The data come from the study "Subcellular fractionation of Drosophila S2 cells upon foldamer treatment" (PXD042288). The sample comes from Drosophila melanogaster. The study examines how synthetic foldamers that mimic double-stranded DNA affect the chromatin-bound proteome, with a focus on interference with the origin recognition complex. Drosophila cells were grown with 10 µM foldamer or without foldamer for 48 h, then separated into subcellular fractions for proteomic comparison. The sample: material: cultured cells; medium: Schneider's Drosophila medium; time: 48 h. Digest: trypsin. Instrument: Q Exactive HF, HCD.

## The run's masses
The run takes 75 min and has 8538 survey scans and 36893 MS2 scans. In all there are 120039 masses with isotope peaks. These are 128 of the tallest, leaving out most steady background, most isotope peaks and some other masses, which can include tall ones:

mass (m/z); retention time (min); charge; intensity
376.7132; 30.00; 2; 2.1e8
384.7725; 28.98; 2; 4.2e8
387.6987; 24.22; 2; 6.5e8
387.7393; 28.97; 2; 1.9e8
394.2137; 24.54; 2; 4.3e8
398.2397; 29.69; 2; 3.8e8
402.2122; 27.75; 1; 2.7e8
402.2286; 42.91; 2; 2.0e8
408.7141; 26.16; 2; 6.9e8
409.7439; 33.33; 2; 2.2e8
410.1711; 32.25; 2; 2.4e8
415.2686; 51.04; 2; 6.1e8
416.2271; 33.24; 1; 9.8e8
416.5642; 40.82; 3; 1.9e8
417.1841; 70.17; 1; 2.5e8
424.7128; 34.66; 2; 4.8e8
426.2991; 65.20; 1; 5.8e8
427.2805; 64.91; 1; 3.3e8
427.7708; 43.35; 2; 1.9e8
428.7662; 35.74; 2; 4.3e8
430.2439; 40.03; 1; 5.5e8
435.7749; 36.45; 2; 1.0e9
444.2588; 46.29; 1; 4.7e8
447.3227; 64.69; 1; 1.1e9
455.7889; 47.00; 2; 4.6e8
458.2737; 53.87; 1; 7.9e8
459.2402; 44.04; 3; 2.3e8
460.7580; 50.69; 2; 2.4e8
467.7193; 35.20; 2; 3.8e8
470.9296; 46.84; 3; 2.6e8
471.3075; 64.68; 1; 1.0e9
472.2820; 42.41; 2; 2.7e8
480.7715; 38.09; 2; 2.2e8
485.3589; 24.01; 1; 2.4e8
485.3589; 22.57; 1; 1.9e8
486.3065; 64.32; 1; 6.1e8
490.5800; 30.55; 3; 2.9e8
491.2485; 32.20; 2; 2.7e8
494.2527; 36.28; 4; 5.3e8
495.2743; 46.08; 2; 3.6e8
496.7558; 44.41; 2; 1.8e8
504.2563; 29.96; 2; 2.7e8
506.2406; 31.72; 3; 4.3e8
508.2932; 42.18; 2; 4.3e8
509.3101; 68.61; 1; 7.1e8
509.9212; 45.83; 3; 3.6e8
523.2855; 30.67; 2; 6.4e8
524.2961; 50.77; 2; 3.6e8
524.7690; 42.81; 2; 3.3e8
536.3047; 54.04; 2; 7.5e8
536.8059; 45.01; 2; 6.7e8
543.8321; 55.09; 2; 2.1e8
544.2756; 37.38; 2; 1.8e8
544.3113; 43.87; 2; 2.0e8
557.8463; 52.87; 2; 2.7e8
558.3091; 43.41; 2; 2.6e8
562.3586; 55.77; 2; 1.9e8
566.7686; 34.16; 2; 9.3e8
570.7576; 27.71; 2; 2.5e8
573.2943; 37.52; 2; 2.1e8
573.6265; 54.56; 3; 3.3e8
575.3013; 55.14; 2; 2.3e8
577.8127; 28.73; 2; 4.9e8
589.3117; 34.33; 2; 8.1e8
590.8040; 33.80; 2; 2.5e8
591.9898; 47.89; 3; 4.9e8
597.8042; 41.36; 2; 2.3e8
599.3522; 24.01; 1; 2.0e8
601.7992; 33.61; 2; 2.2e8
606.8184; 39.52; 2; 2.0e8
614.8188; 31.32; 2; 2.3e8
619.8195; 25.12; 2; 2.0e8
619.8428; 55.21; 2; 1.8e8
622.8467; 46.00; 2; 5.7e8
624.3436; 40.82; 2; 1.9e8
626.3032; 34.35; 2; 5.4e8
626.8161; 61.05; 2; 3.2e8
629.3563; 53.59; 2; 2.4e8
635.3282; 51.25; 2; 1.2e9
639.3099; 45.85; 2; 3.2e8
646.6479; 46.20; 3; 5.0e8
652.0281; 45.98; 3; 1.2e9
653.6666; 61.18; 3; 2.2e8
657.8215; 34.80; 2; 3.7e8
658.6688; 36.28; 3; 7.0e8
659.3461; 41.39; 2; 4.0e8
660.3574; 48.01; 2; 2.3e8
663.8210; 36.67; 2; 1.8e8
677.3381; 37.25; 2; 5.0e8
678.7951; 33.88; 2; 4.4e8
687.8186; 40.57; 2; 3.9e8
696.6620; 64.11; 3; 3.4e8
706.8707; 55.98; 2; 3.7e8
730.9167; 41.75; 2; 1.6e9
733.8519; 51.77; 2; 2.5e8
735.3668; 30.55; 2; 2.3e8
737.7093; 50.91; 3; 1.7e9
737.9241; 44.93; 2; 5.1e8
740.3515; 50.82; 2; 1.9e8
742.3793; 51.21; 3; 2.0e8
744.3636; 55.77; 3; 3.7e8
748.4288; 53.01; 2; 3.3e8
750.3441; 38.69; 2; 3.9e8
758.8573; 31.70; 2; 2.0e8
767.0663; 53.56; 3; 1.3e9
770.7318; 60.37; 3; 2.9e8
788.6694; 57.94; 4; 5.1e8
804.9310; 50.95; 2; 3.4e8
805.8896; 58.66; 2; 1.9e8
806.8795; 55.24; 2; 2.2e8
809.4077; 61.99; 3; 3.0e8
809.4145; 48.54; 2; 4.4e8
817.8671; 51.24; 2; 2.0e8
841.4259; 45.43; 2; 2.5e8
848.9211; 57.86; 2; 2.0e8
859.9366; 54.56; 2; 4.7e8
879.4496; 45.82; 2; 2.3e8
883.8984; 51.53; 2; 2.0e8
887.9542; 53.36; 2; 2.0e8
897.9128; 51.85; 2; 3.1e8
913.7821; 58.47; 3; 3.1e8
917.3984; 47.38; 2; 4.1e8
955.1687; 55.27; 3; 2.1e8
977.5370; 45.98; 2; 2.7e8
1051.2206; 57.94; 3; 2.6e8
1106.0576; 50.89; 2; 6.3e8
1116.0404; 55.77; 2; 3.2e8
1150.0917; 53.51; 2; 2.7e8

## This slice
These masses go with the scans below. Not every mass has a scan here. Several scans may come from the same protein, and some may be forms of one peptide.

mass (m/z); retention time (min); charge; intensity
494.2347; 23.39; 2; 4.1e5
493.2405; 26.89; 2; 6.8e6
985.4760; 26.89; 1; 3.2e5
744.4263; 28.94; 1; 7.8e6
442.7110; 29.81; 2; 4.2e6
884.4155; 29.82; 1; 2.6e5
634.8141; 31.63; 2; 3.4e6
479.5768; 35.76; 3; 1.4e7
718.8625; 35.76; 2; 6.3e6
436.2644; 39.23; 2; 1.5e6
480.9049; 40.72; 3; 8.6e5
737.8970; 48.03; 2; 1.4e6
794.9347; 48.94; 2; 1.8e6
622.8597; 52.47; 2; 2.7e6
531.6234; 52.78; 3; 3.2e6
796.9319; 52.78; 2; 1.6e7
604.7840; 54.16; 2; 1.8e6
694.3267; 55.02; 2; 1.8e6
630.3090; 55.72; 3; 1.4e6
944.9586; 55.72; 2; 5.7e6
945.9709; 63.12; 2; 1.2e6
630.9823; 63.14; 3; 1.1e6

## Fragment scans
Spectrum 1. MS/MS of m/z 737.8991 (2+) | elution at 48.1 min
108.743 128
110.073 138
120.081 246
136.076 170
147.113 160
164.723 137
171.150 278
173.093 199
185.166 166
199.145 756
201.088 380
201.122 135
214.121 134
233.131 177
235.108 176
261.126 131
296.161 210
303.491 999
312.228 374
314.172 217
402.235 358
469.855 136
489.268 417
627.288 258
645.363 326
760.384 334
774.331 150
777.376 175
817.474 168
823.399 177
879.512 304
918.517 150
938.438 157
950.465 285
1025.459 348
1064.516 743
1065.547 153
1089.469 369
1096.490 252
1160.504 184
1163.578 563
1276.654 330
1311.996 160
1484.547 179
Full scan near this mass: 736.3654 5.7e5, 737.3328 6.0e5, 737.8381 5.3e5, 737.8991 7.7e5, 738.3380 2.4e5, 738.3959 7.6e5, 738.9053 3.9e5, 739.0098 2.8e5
Fragment assignments: nothing assigned
Call: no confident match

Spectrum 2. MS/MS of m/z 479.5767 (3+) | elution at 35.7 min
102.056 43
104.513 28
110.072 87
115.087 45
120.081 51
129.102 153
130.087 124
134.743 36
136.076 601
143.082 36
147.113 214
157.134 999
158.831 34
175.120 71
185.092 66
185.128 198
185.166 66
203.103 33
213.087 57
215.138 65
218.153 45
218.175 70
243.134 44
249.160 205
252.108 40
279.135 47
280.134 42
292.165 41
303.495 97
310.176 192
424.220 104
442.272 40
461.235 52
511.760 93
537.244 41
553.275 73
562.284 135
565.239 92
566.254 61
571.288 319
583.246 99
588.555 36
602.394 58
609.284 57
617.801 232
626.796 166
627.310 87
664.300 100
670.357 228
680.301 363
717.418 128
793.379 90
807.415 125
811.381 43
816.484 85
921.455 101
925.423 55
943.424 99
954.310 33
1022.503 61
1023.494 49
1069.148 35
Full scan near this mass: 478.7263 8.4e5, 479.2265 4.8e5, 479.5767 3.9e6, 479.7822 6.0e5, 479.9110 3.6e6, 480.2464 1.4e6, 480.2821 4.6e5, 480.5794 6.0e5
Fragment assignments:
147.113 → y1
310.176 → y2
424.220 → y3
571.288 → y4
670.357 → y5
807.415 → y6
921.455 → y7
461.235 → y7^2+
1022.503 → y8
511.760 → y8^2+
562.284 → y9^2+
626.796 → y10^2+
185.128 → b2
129.102 → y1-H2O
130.087 → y1-NH3
292.165 → y2-H2O
553.275 → y9-H2O^2+
617.801 → y10-H2O^2+
157.134 → a2
185.092 → internal TT-H2O
203.103 → internal TT
215.138 → internal LE-CO
243.134 → internal LE
252.108 → internal NH
102.056 → imm(E)
110.072 → imm(H)
120.081 → imm(F)
136.076 → imm(Y)
Call: ALETTNHVFNYK
Assignment confidence: 0.99

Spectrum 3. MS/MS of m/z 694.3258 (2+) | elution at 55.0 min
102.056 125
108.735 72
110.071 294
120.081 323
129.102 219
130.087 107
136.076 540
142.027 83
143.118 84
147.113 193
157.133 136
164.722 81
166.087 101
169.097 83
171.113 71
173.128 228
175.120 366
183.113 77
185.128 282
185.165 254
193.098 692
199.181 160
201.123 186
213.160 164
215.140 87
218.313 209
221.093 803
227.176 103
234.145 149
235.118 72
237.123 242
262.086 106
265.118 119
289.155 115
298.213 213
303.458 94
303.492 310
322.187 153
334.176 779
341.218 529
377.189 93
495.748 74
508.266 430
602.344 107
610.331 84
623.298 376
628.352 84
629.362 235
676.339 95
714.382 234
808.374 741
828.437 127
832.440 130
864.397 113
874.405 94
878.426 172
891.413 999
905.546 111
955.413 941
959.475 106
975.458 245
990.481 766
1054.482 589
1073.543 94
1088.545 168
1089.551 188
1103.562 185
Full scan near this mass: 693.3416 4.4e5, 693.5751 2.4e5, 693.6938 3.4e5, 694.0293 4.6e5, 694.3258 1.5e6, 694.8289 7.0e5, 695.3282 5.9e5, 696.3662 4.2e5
Fragment assignments:
175.120 → y1
322.187 → y2
508.266 → y3
623.298 → y4
808.374 → y6
955.413 → y7
1054.482 → y8
221.093 → b2
334.176 → b3
891.413 → y7-CH4SO
990.481 → y8-CH4SO
1103.562 → y9-CH4SO
193.098 → a2
185.165 → internal LV-CO
213.160 → internal LV
262.086 → internal M(+15.99)N
120.081 → imm(F)
136.076 → imm(Y)
Call: GYLVM(+15.99)NADWFR
Assignment confidence: 0.99

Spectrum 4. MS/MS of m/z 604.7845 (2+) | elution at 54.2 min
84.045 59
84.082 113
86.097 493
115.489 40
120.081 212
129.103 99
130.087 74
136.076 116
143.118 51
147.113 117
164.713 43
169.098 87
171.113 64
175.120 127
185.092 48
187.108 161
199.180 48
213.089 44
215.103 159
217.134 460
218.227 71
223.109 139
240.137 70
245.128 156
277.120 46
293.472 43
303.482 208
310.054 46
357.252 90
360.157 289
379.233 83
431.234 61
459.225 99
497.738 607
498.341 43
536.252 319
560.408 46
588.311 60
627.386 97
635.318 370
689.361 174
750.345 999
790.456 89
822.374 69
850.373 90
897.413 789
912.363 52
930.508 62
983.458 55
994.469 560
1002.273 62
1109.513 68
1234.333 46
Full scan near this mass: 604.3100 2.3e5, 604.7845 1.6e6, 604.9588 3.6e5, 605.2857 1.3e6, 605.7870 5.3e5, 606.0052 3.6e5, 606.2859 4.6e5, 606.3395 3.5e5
Fragment assignments:
175.120 → y1
536.252 → y4
635.318 → y5
750.345 → y6
897.413 → y7
994.469 → y8
497.738 → y8^2+
215.103 → b2
459.225 → b4
245.128 → y2-NH3
187.108 → a2
185.092 → internal DP-CO
213.089 → internal DP
360.157 → internal DPF
86.097 → imm(L/I)
120.081 → imm(F)
Call: VDPFDVC[+58.0055]LSR
Assignment confidence: 0.90

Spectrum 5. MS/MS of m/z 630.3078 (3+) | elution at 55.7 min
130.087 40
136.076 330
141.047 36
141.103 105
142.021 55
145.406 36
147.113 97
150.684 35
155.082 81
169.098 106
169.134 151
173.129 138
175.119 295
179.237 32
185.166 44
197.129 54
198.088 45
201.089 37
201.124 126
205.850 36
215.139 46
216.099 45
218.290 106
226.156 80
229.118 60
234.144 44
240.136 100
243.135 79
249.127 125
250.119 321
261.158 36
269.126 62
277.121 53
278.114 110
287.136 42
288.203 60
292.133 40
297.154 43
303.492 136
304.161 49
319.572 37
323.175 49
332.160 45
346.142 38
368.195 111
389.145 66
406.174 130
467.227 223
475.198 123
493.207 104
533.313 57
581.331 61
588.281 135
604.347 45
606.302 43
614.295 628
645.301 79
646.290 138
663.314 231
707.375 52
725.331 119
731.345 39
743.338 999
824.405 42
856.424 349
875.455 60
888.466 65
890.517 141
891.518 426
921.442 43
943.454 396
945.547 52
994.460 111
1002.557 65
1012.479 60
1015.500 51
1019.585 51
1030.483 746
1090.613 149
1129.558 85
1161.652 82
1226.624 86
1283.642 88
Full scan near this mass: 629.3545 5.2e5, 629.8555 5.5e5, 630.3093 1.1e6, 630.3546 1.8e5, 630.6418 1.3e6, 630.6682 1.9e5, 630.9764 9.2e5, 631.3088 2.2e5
Fragment assignments:
175.119 → y1
304.161 → y2
467.227 → y3
614.295 → y4
743.338 → y5
856.424 → y6
943.454 → y7
1030.483 → y8
1129.558 → y9
1283.642 → y11
278.114 → b2
406.174 → b3
493.207 → b4
663.314 → b6
287.136 → y2-NH3
725.331 → y5-H2O
1012.479 → y8-H2O
389.145 → b3-NH3
475.198 → b4-H2O
588.281 → b5-H2O
645.301 → b6-H2O
646.290 → b6-NH3
250.119 → a2
155.082 → internal GP
169.134 → internal PV-CO
173.129 → internal SI-CO
197.129 → internal PV
198.088 → internal QS-H2O
201.124 → internal SI
215.139 → internal LE-CO
216.099 → internal QS
243.135 → internal LE
249.127 → internal EF-CO
277.121 → internal EF
292.133 → internal YQ
136.076 → imm(Y)
Call: NYQSIGPVSSLEFYER
Assignment confidence: 0.99

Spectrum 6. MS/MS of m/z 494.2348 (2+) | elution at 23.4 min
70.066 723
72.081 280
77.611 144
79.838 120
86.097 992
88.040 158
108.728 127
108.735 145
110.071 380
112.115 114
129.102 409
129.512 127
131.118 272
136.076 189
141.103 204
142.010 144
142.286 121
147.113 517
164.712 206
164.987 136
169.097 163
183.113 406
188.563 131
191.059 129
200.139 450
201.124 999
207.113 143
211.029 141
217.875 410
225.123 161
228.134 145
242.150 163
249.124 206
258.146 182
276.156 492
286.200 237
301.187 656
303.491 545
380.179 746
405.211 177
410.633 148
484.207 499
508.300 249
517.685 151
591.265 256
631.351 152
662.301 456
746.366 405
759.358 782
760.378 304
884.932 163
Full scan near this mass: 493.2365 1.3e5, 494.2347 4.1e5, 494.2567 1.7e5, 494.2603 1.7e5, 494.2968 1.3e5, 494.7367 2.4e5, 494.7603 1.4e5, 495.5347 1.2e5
Fragment assignments:
147.113 → y1
276.156 → y2
591.265 → y5
662.301 → y6
759.358 → y7
380.179 → y7^2+
129.102 → y1-H2O
258.146 → y2-H2O
201.124 → a2
484.207 → internal PAAED
70.066 → imm(P)
72.081 → imm(V)
88.040 → imm(D)
Call: EVPAAEDEK
Assignment confidence: 0.99

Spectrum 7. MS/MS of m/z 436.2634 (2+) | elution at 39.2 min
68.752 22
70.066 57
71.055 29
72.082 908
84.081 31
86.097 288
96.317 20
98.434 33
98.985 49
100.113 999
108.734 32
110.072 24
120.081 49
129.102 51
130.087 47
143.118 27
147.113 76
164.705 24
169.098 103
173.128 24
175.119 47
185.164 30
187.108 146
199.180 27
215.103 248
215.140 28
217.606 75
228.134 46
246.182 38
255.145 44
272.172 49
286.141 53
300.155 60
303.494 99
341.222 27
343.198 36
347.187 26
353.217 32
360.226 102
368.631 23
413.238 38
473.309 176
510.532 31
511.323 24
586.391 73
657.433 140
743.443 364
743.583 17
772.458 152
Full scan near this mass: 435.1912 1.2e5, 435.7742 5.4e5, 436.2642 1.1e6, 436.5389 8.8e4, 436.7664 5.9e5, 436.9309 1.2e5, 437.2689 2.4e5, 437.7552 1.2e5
Fragment assignments:
147.113 → y1
246.182 → y2
360.226 → y3
473.309 → y4
586.391 → y5
657.433 → y6
772.458 → y7
215.103 → b2
286.141 → b3
129.102 → y1-H2O
130.087 → y1-NH3
343.198 → y3-NH3
187.108 → a2
228.134 → internal LN
300.155 → internal DAL
341.222 → internal LLN
413.238 → internal DALL
72.082 → imm(V)
84.081 → imm(K-NH3)
86.097 → imm(L/I)
Call: VDALLNVK
Assignment confidence: 0.90

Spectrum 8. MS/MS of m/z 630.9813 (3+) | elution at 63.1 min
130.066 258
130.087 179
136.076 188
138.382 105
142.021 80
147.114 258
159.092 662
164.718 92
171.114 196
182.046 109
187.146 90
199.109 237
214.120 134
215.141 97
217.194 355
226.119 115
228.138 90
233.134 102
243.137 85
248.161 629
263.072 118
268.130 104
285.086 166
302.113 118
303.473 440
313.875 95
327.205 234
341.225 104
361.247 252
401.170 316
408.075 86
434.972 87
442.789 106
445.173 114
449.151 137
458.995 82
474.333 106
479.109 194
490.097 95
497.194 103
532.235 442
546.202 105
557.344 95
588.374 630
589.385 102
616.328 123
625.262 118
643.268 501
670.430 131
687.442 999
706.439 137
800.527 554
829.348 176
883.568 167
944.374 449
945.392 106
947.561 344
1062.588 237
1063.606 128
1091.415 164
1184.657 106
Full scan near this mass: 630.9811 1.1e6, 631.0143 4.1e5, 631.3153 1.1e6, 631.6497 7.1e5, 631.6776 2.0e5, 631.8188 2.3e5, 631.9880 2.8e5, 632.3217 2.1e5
Fragment assignments:
147.114 → y1
248.161 → y2
361.247 → y3
474.333 → y4
588.374 → y5
687.442 → y6
800.527 → y7
947.561 → y8
1062.588 → y9
199.109 → b2
401.170 → b4
643.268 → b7
829.348 → b8
944.374 → b9
1091.415 → b10
130.087 → y1-NH3
883.568 → y8-CH4SO
616.328 → y10-NH3^2+
268.130 → b3-H2O
497.194 → b6-H2O
625.262 → b7-H2O
171.114 → a2
187.146 → internal IT-CO
214.120 → internal VN
215.141 → internal IT
263.072 → internal DM(+15.99)
302.113 → internal WD
327.205 → internal LVN
449.151 → internal WDM(+15.99)
159.092 → imm(W)
Call: PTSDGGQWDM(+15.99)LVNLITK
Assignment confidence: 0.99

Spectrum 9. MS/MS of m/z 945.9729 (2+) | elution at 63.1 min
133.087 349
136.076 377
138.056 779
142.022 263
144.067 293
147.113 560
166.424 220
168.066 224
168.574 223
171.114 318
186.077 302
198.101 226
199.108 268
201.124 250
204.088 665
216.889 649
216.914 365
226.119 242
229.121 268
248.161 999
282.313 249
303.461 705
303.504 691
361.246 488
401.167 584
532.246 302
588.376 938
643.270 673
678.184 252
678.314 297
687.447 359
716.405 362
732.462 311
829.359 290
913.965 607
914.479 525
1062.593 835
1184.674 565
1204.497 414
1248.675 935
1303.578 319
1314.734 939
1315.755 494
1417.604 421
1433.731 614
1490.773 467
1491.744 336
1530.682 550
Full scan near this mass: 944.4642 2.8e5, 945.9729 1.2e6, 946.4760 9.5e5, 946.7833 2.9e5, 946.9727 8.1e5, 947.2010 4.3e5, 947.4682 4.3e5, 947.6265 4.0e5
Same neutral mass as scan 8, at another charge and at about the same time. The peaks in common include that scan's b7, b8, y1, y2, y3, y5, y6 and y9.
Fragment assignments:
147.113 → y1
248.161 → y2
361.246 → y3
588.376 → y5
687.447 → y6
1062.593 → y9
1248.675 → y10
1433.731 → y12
1490.773 → y13
199.108 → b2
401.167 → b4
643.270 → b7
829.359 → b8
1204.497 → b11
1303.578 → b12
1417.604 → b13
1530.682 → b14
1184.674 → y10-CH4SO
171.114 → a2
913.965 → parent-CH4SO^2+
Call: PTSDGGQWDM(+15.99)LVNLITK
Assignment confidence: 0.90

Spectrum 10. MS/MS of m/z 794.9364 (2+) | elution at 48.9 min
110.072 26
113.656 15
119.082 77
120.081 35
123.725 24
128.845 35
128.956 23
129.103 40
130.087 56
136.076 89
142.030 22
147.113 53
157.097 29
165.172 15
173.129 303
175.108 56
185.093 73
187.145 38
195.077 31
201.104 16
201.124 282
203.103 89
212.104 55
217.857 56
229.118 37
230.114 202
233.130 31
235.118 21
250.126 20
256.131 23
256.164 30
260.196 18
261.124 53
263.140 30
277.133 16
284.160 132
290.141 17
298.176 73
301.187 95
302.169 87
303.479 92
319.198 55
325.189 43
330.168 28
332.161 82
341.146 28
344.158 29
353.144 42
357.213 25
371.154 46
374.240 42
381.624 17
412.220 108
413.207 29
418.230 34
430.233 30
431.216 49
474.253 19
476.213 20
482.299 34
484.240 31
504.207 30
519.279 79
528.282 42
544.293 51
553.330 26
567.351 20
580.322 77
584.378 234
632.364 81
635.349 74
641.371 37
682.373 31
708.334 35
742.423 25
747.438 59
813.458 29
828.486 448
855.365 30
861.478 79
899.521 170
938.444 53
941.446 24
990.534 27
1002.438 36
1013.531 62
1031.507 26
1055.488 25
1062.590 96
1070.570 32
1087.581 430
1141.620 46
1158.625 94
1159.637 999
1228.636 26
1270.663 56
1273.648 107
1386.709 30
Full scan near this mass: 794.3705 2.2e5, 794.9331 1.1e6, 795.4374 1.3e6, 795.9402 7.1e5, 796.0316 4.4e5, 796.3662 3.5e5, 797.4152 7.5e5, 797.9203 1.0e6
Fragment assignments:
147.113 → y1
418.230 → y4
519.279 → y5
632.364 → y6
828.486 → y8
899.521 → y9
1062.590 → y10
1159.637 → y11
580.322 → y11^2+
201.124 → b2
302.169 → b3
430.233 → b4
129.103 → y1-H2O
130.087 → y1-NH3
330.168 → y3-NH3
357.213 → y7-H2O^2+
1141.620 → y11-H2O
1270.663 → y12-NH3
635.349 → y12-H2O^2+
284.160 → b3-H2O
412.220 → b4-H2O
413.207 → b4-NH3
173.129 → a2
212.104 → internal TQ-H2O
230.114 → internal TQ
233.130 → internal PY-CO
261.124 → internal PY
332.161 → internal PYA
482.299 → internal PVLTA
528.282 → internal PYAPV
641.371 → internal PYAPVL
136.076 → imm(Y)
Call: SLTQPYAPVLTAAEK
Assignment confidence: 0.99

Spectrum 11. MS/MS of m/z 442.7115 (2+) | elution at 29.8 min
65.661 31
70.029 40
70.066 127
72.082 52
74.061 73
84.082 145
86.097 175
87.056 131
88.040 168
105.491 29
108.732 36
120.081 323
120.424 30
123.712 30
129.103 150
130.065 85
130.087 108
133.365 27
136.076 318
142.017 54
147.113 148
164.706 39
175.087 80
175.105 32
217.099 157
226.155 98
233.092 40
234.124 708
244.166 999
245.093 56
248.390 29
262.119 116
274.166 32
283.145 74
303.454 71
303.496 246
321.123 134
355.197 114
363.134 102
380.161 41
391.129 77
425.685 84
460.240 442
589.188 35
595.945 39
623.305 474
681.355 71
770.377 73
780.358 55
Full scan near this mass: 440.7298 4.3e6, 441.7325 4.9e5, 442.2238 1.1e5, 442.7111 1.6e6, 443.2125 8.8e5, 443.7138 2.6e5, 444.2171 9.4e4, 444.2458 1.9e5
Fragment assignments:
147.113 → y1
244.166 → y2
460.240 → y4
623.305 → y5
770.377 → y6
262.119 → b2
129.103 → y1-H2O
130.087 → y1-NH3
226.155 → y2-H2O
355.197 → y3-H2O
245.093 → b2-NH3
87.056 → a1
234.124 → a2
70.066 → imm(P)
84.082 → imm(K-NH3)
120.081 → imm(F)
136.076 → imm(Y)
Call: NFYSEPK
Assignment confidence: 0.99

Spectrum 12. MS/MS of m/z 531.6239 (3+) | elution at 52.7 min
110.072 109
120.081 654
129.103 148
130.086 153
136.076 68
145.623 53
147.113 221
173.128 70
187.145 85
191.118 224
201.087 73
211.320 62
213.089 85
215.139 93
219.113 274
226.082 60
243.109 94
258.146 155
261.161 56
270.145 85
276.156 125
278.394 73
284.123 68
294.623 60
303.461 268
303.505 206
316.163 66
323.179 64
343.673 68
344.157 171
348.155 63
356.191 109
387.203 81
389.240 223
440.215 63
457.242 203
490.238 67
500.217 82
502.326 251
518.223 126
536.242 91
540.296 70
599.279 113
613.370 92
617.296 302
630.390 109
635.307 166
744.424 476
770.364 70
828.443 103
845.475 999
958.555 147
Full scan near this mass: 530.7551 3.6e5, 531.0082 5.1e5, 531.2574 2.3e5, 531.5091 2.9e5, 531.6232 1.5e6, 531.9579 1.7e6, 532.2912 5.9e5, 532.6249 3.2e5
Fragment assignments:
147.113 → y1
276.156 → y2
389.240 → y3
502.326 → y4
630.390 → y5
744.424 → y6
845.475 → y7
958.555 → y8
219.113 → b2
348.155 → b3
536.242 → b5
635.307 → b6
129.103 → y1-H2O
130.086 → y1-NH3
258.146 → y2-H2O
828.443 → y7-NH3
518.223 → b5-H2O
617.296 → b6-H2O
191.118 → a2
187.145 → internal IT-CO
201.087 → internal AE
215.139 → internal IT
243.109 → internal NQ
344.157 → internal TNQ
356.191 → internal NQL
457.242 → internal ITNQ
120.081 → imm(F)
Call: FAETSVITNQLLEK
Assignment confidence: 0.99

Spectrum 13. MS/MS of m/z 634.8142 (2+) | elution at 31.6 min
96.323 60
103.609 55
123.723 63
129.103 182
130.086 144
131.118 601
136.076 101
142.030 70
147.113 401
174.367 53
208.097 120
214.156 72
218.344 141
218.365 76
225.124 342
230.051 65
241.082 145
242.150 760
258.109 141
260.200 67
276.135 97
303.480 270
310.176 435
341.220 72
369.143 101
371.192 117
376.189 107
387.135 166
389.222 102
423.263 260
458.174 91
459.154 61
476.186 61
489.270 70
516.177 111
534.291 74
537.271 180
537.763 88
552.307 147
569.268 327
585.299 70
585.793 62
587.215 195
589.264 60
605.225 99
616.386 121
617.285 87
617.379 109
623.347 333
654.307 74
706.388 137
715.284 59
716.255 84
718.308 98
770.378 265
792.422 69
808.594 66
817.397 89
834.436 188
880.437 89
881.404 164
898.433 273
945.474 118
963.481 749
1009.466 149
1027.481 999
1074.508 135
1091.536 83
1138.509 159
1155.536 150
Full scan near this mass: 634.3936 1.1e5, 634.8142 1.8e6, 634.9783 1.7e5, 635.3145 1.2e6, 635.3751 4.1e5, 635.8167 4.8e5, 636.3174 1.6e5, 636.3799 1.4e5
Fragment assignments:
147.113 → y1
310.176 → y2
423.263 → y3
552.307 → y4
623.347 → y5
770.378 → y6
898.433 → y7
1027.481 → y8
1155.536 → y9
242.150 → b2
371.192 → b3
129.103 → y1-H2O
130.086 → y1-NH3
534.291 → y4-H2O
834.436 → y7-CH4SO
881.404 → y7-NH3
963.481 → y8-CH4SO
1009.466 → y8-H2O
1091.536 → y9-CH4SO
1138.509 → y9-NH3
569.268 → y9-H2O^2+
225.124 → b2-NH3
214.156 → a2
258.109 → internal QE
136.076 → imm(Y)
Call: IQEQM(+15.99)AEIYK
Assignment confidence: 0.99

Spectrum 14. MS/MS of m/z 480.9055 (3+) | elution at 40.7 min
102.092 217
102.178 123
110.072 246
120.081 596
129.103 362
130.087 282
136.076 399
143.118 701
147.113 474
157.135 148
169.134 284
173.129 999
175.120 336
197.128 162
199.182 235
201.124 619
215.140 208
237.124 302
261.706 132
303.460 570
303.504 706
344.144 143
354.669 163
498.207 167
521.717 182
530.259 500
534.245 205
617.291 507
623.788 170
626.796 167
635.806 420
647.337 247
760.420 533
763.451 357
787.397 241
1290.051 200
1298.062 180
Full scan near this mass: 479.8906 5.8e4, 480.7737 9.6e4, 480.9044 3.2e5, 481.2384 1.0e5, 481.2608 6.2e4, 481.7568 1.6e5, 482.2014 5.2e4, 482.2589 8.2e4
Fragment assignments: nothing assigned
Call: not identified

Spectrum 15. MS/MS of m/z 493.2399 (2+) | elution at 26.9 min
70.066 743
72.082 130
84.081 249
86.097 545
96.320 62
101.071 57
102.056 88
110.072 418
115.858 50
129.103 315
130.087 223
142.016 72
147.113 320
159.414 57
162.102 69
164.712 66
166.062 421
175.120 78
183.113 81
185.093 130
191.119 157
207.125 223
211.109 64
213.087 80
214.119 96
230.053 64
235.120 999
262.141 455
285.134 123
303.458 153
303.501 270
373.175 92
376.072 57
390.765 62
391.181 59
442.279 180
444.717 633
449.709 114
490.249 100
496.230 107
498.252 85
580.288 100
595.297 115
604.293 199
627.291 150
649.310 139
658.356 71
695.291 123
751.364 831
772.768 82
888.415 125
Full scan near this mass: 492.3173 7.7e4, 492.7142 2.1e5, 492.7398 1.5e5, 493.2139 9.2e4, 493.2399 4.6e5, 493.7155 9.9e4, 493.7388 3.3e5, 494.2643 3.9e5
Fragment assignments:
147.113 → y1
262.141 → y2
391.181 → y3
490.249 → y4
604.293 → y5
751.364 → y6
888.415 → y7
444.717 → y7^2+
235.120 → b2
496.230 → b4
595.297 → b5
129.103 → y1-H2O
130.087 → y1-NH3
373.175 → y3-H2O
207.125 → a2
214.119 → internal NV
285.134 → internal HF
70.066 → imm(P)
72.082 → imm(V)
84.081 → imm(K-NH3)
102.056 → imm(E)
110.072 → imm(H)
Call: PHFNVEDK
Assignment confidence: 0.99

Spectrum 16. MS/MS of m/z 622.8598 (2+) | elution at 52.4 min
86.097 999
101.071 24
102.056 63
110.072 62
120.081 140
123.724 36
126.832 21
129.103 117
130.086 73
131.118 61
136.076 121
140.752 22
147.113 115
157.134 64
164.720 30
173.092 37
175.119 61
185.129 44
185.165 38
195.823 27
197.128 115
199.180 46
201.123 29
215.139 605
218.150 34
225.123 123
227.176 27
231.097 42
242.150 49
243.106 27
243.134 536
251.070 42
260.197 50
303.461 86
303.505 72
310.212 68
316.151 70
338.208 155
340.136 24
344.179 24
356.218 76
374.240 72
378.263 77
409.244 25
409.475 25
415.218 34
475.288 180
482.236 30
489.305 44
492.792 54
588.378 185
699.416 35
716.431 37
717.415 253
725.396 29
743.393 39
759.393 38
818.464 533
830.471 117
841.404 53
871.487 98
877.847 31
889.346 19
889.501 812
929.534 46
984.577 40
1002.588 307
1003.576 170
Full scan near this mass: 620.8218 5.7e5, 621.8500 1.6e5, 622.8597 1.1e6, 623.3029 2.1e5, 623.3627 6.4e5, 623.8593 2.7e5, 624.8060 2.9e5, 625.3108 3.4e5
Fragment assignments:
147.113 → y1
260.197 → y2
374.240 → y3
475.288 → y4
588.378 → y5
717.415 → y6
818.464 → y7
889.501 → y8
1002.588 → y9
243.134 → b2
356.218 → b3
129.103 → y1-H2O
130.086 → y1-NH3
984.577 → y9-H2O
492.792 → y9-H2O^2+
225.123 → b2-H2O
338.208 → b3-H2O
409.244 → b4-H2O
102.056 → a1
215.139 → a2
157.134 → internal IA-CO
173.092 → internal AT
185.129 → internal IA
199.180 → internal LI-CO
227.176 → internal LI
231.097 → internal TE
415.218 → internal IATE
86.097 → imm(L/I)
Call: ELIATELTNLK
Assignment confidence: 0.99

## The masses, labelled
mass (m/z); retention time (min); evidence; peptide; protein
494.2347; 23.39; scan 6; EVPAAEDEK; rig
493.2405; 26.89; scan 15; PHFNVEDK; Bleomycin hydrolase (X2JEJ0)
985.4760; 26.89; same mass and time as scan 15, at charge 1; PHFNVEDK; Bleomycin hydrolase (X2JEJ0)
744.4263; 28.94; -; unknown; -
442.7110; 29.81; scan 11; NFYSEPK; Bleomycin hydrolase (X2JEJ0)
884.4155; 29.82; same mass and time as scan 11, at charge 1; NFYSEPK; Bleomycin hydrolase (X2JEJ0)
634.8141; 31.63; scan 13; IQEQM(+15.99)AEIYK; Bleomycin hydrolase (X2JEJ0)
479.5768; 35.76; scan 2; ALETTNHVFNYK; Bleomycin hydrolase (X2JEJ0)
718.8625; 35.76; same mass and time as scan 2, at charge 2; ALETTNHVFNYK; Bleomycin hydrolase (X2JEJ0)
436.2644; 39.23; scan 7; VDALLNVK; rig
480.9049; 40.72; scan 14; unknown; -
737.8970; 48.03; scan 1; unknown; -
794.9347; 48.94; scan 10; SLTQPYAPVLTAAEK; rig
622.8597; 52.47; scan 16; ELIATELTNLK; rig
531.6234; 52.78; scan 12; FAETSVITNQLLEK; Bleomycin hydrolase (X2JEJ0)
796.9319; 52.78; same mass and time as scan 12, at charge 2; FAETSVITNQLLEK; Bleomycin hydrolase (X2JEJ0)
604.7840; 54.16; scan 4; VDPFDVC[+58.0055]LSR; Bleomycin hydrolase (X2JEJ0)
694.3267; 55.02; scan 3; GYLVM(+15.99)NADWFR; Bleomycin hydrolase (X2JEJ0)
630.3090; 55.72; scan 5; NYQSIGPVSSLEFYER; Bleomycin hydrolase (X2JEJ0)
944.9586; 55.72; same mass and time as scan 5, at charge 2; NYQSIGPVSSLEFYER; Bleomycin hydrolase (X2JEJ0)
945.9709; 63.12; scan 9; PTSDGGQWDM(+15.99)LVNLITK; Bleomycin hydrolase (X2JEJ0)
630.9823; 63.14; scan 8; PTSDGGQWDM(+15.99)LVNLITK; Bleomycin hydrolase (X2JEJ0)

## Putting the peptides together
- Scans 2, 3, 4, 5, 8, 9, 11, 12, 13 and 15: 9 peptides of Bleomycin hydrolase (Dmel\CG1440, X2JEJ0). These scans cover residues 97-110, 114-120, 131-140, 142-153, 237-253, 306-315, 338-353, 357-364 and 502-512 of its 551 residues.
- Scans 6, 7, 10 and 16: 4 peptides of Gem-associated protein 5 (rig, Q86BY9). These scans cover residues 217-225, 878-885, 890-904 and 1035-1045 of its 1235 residues.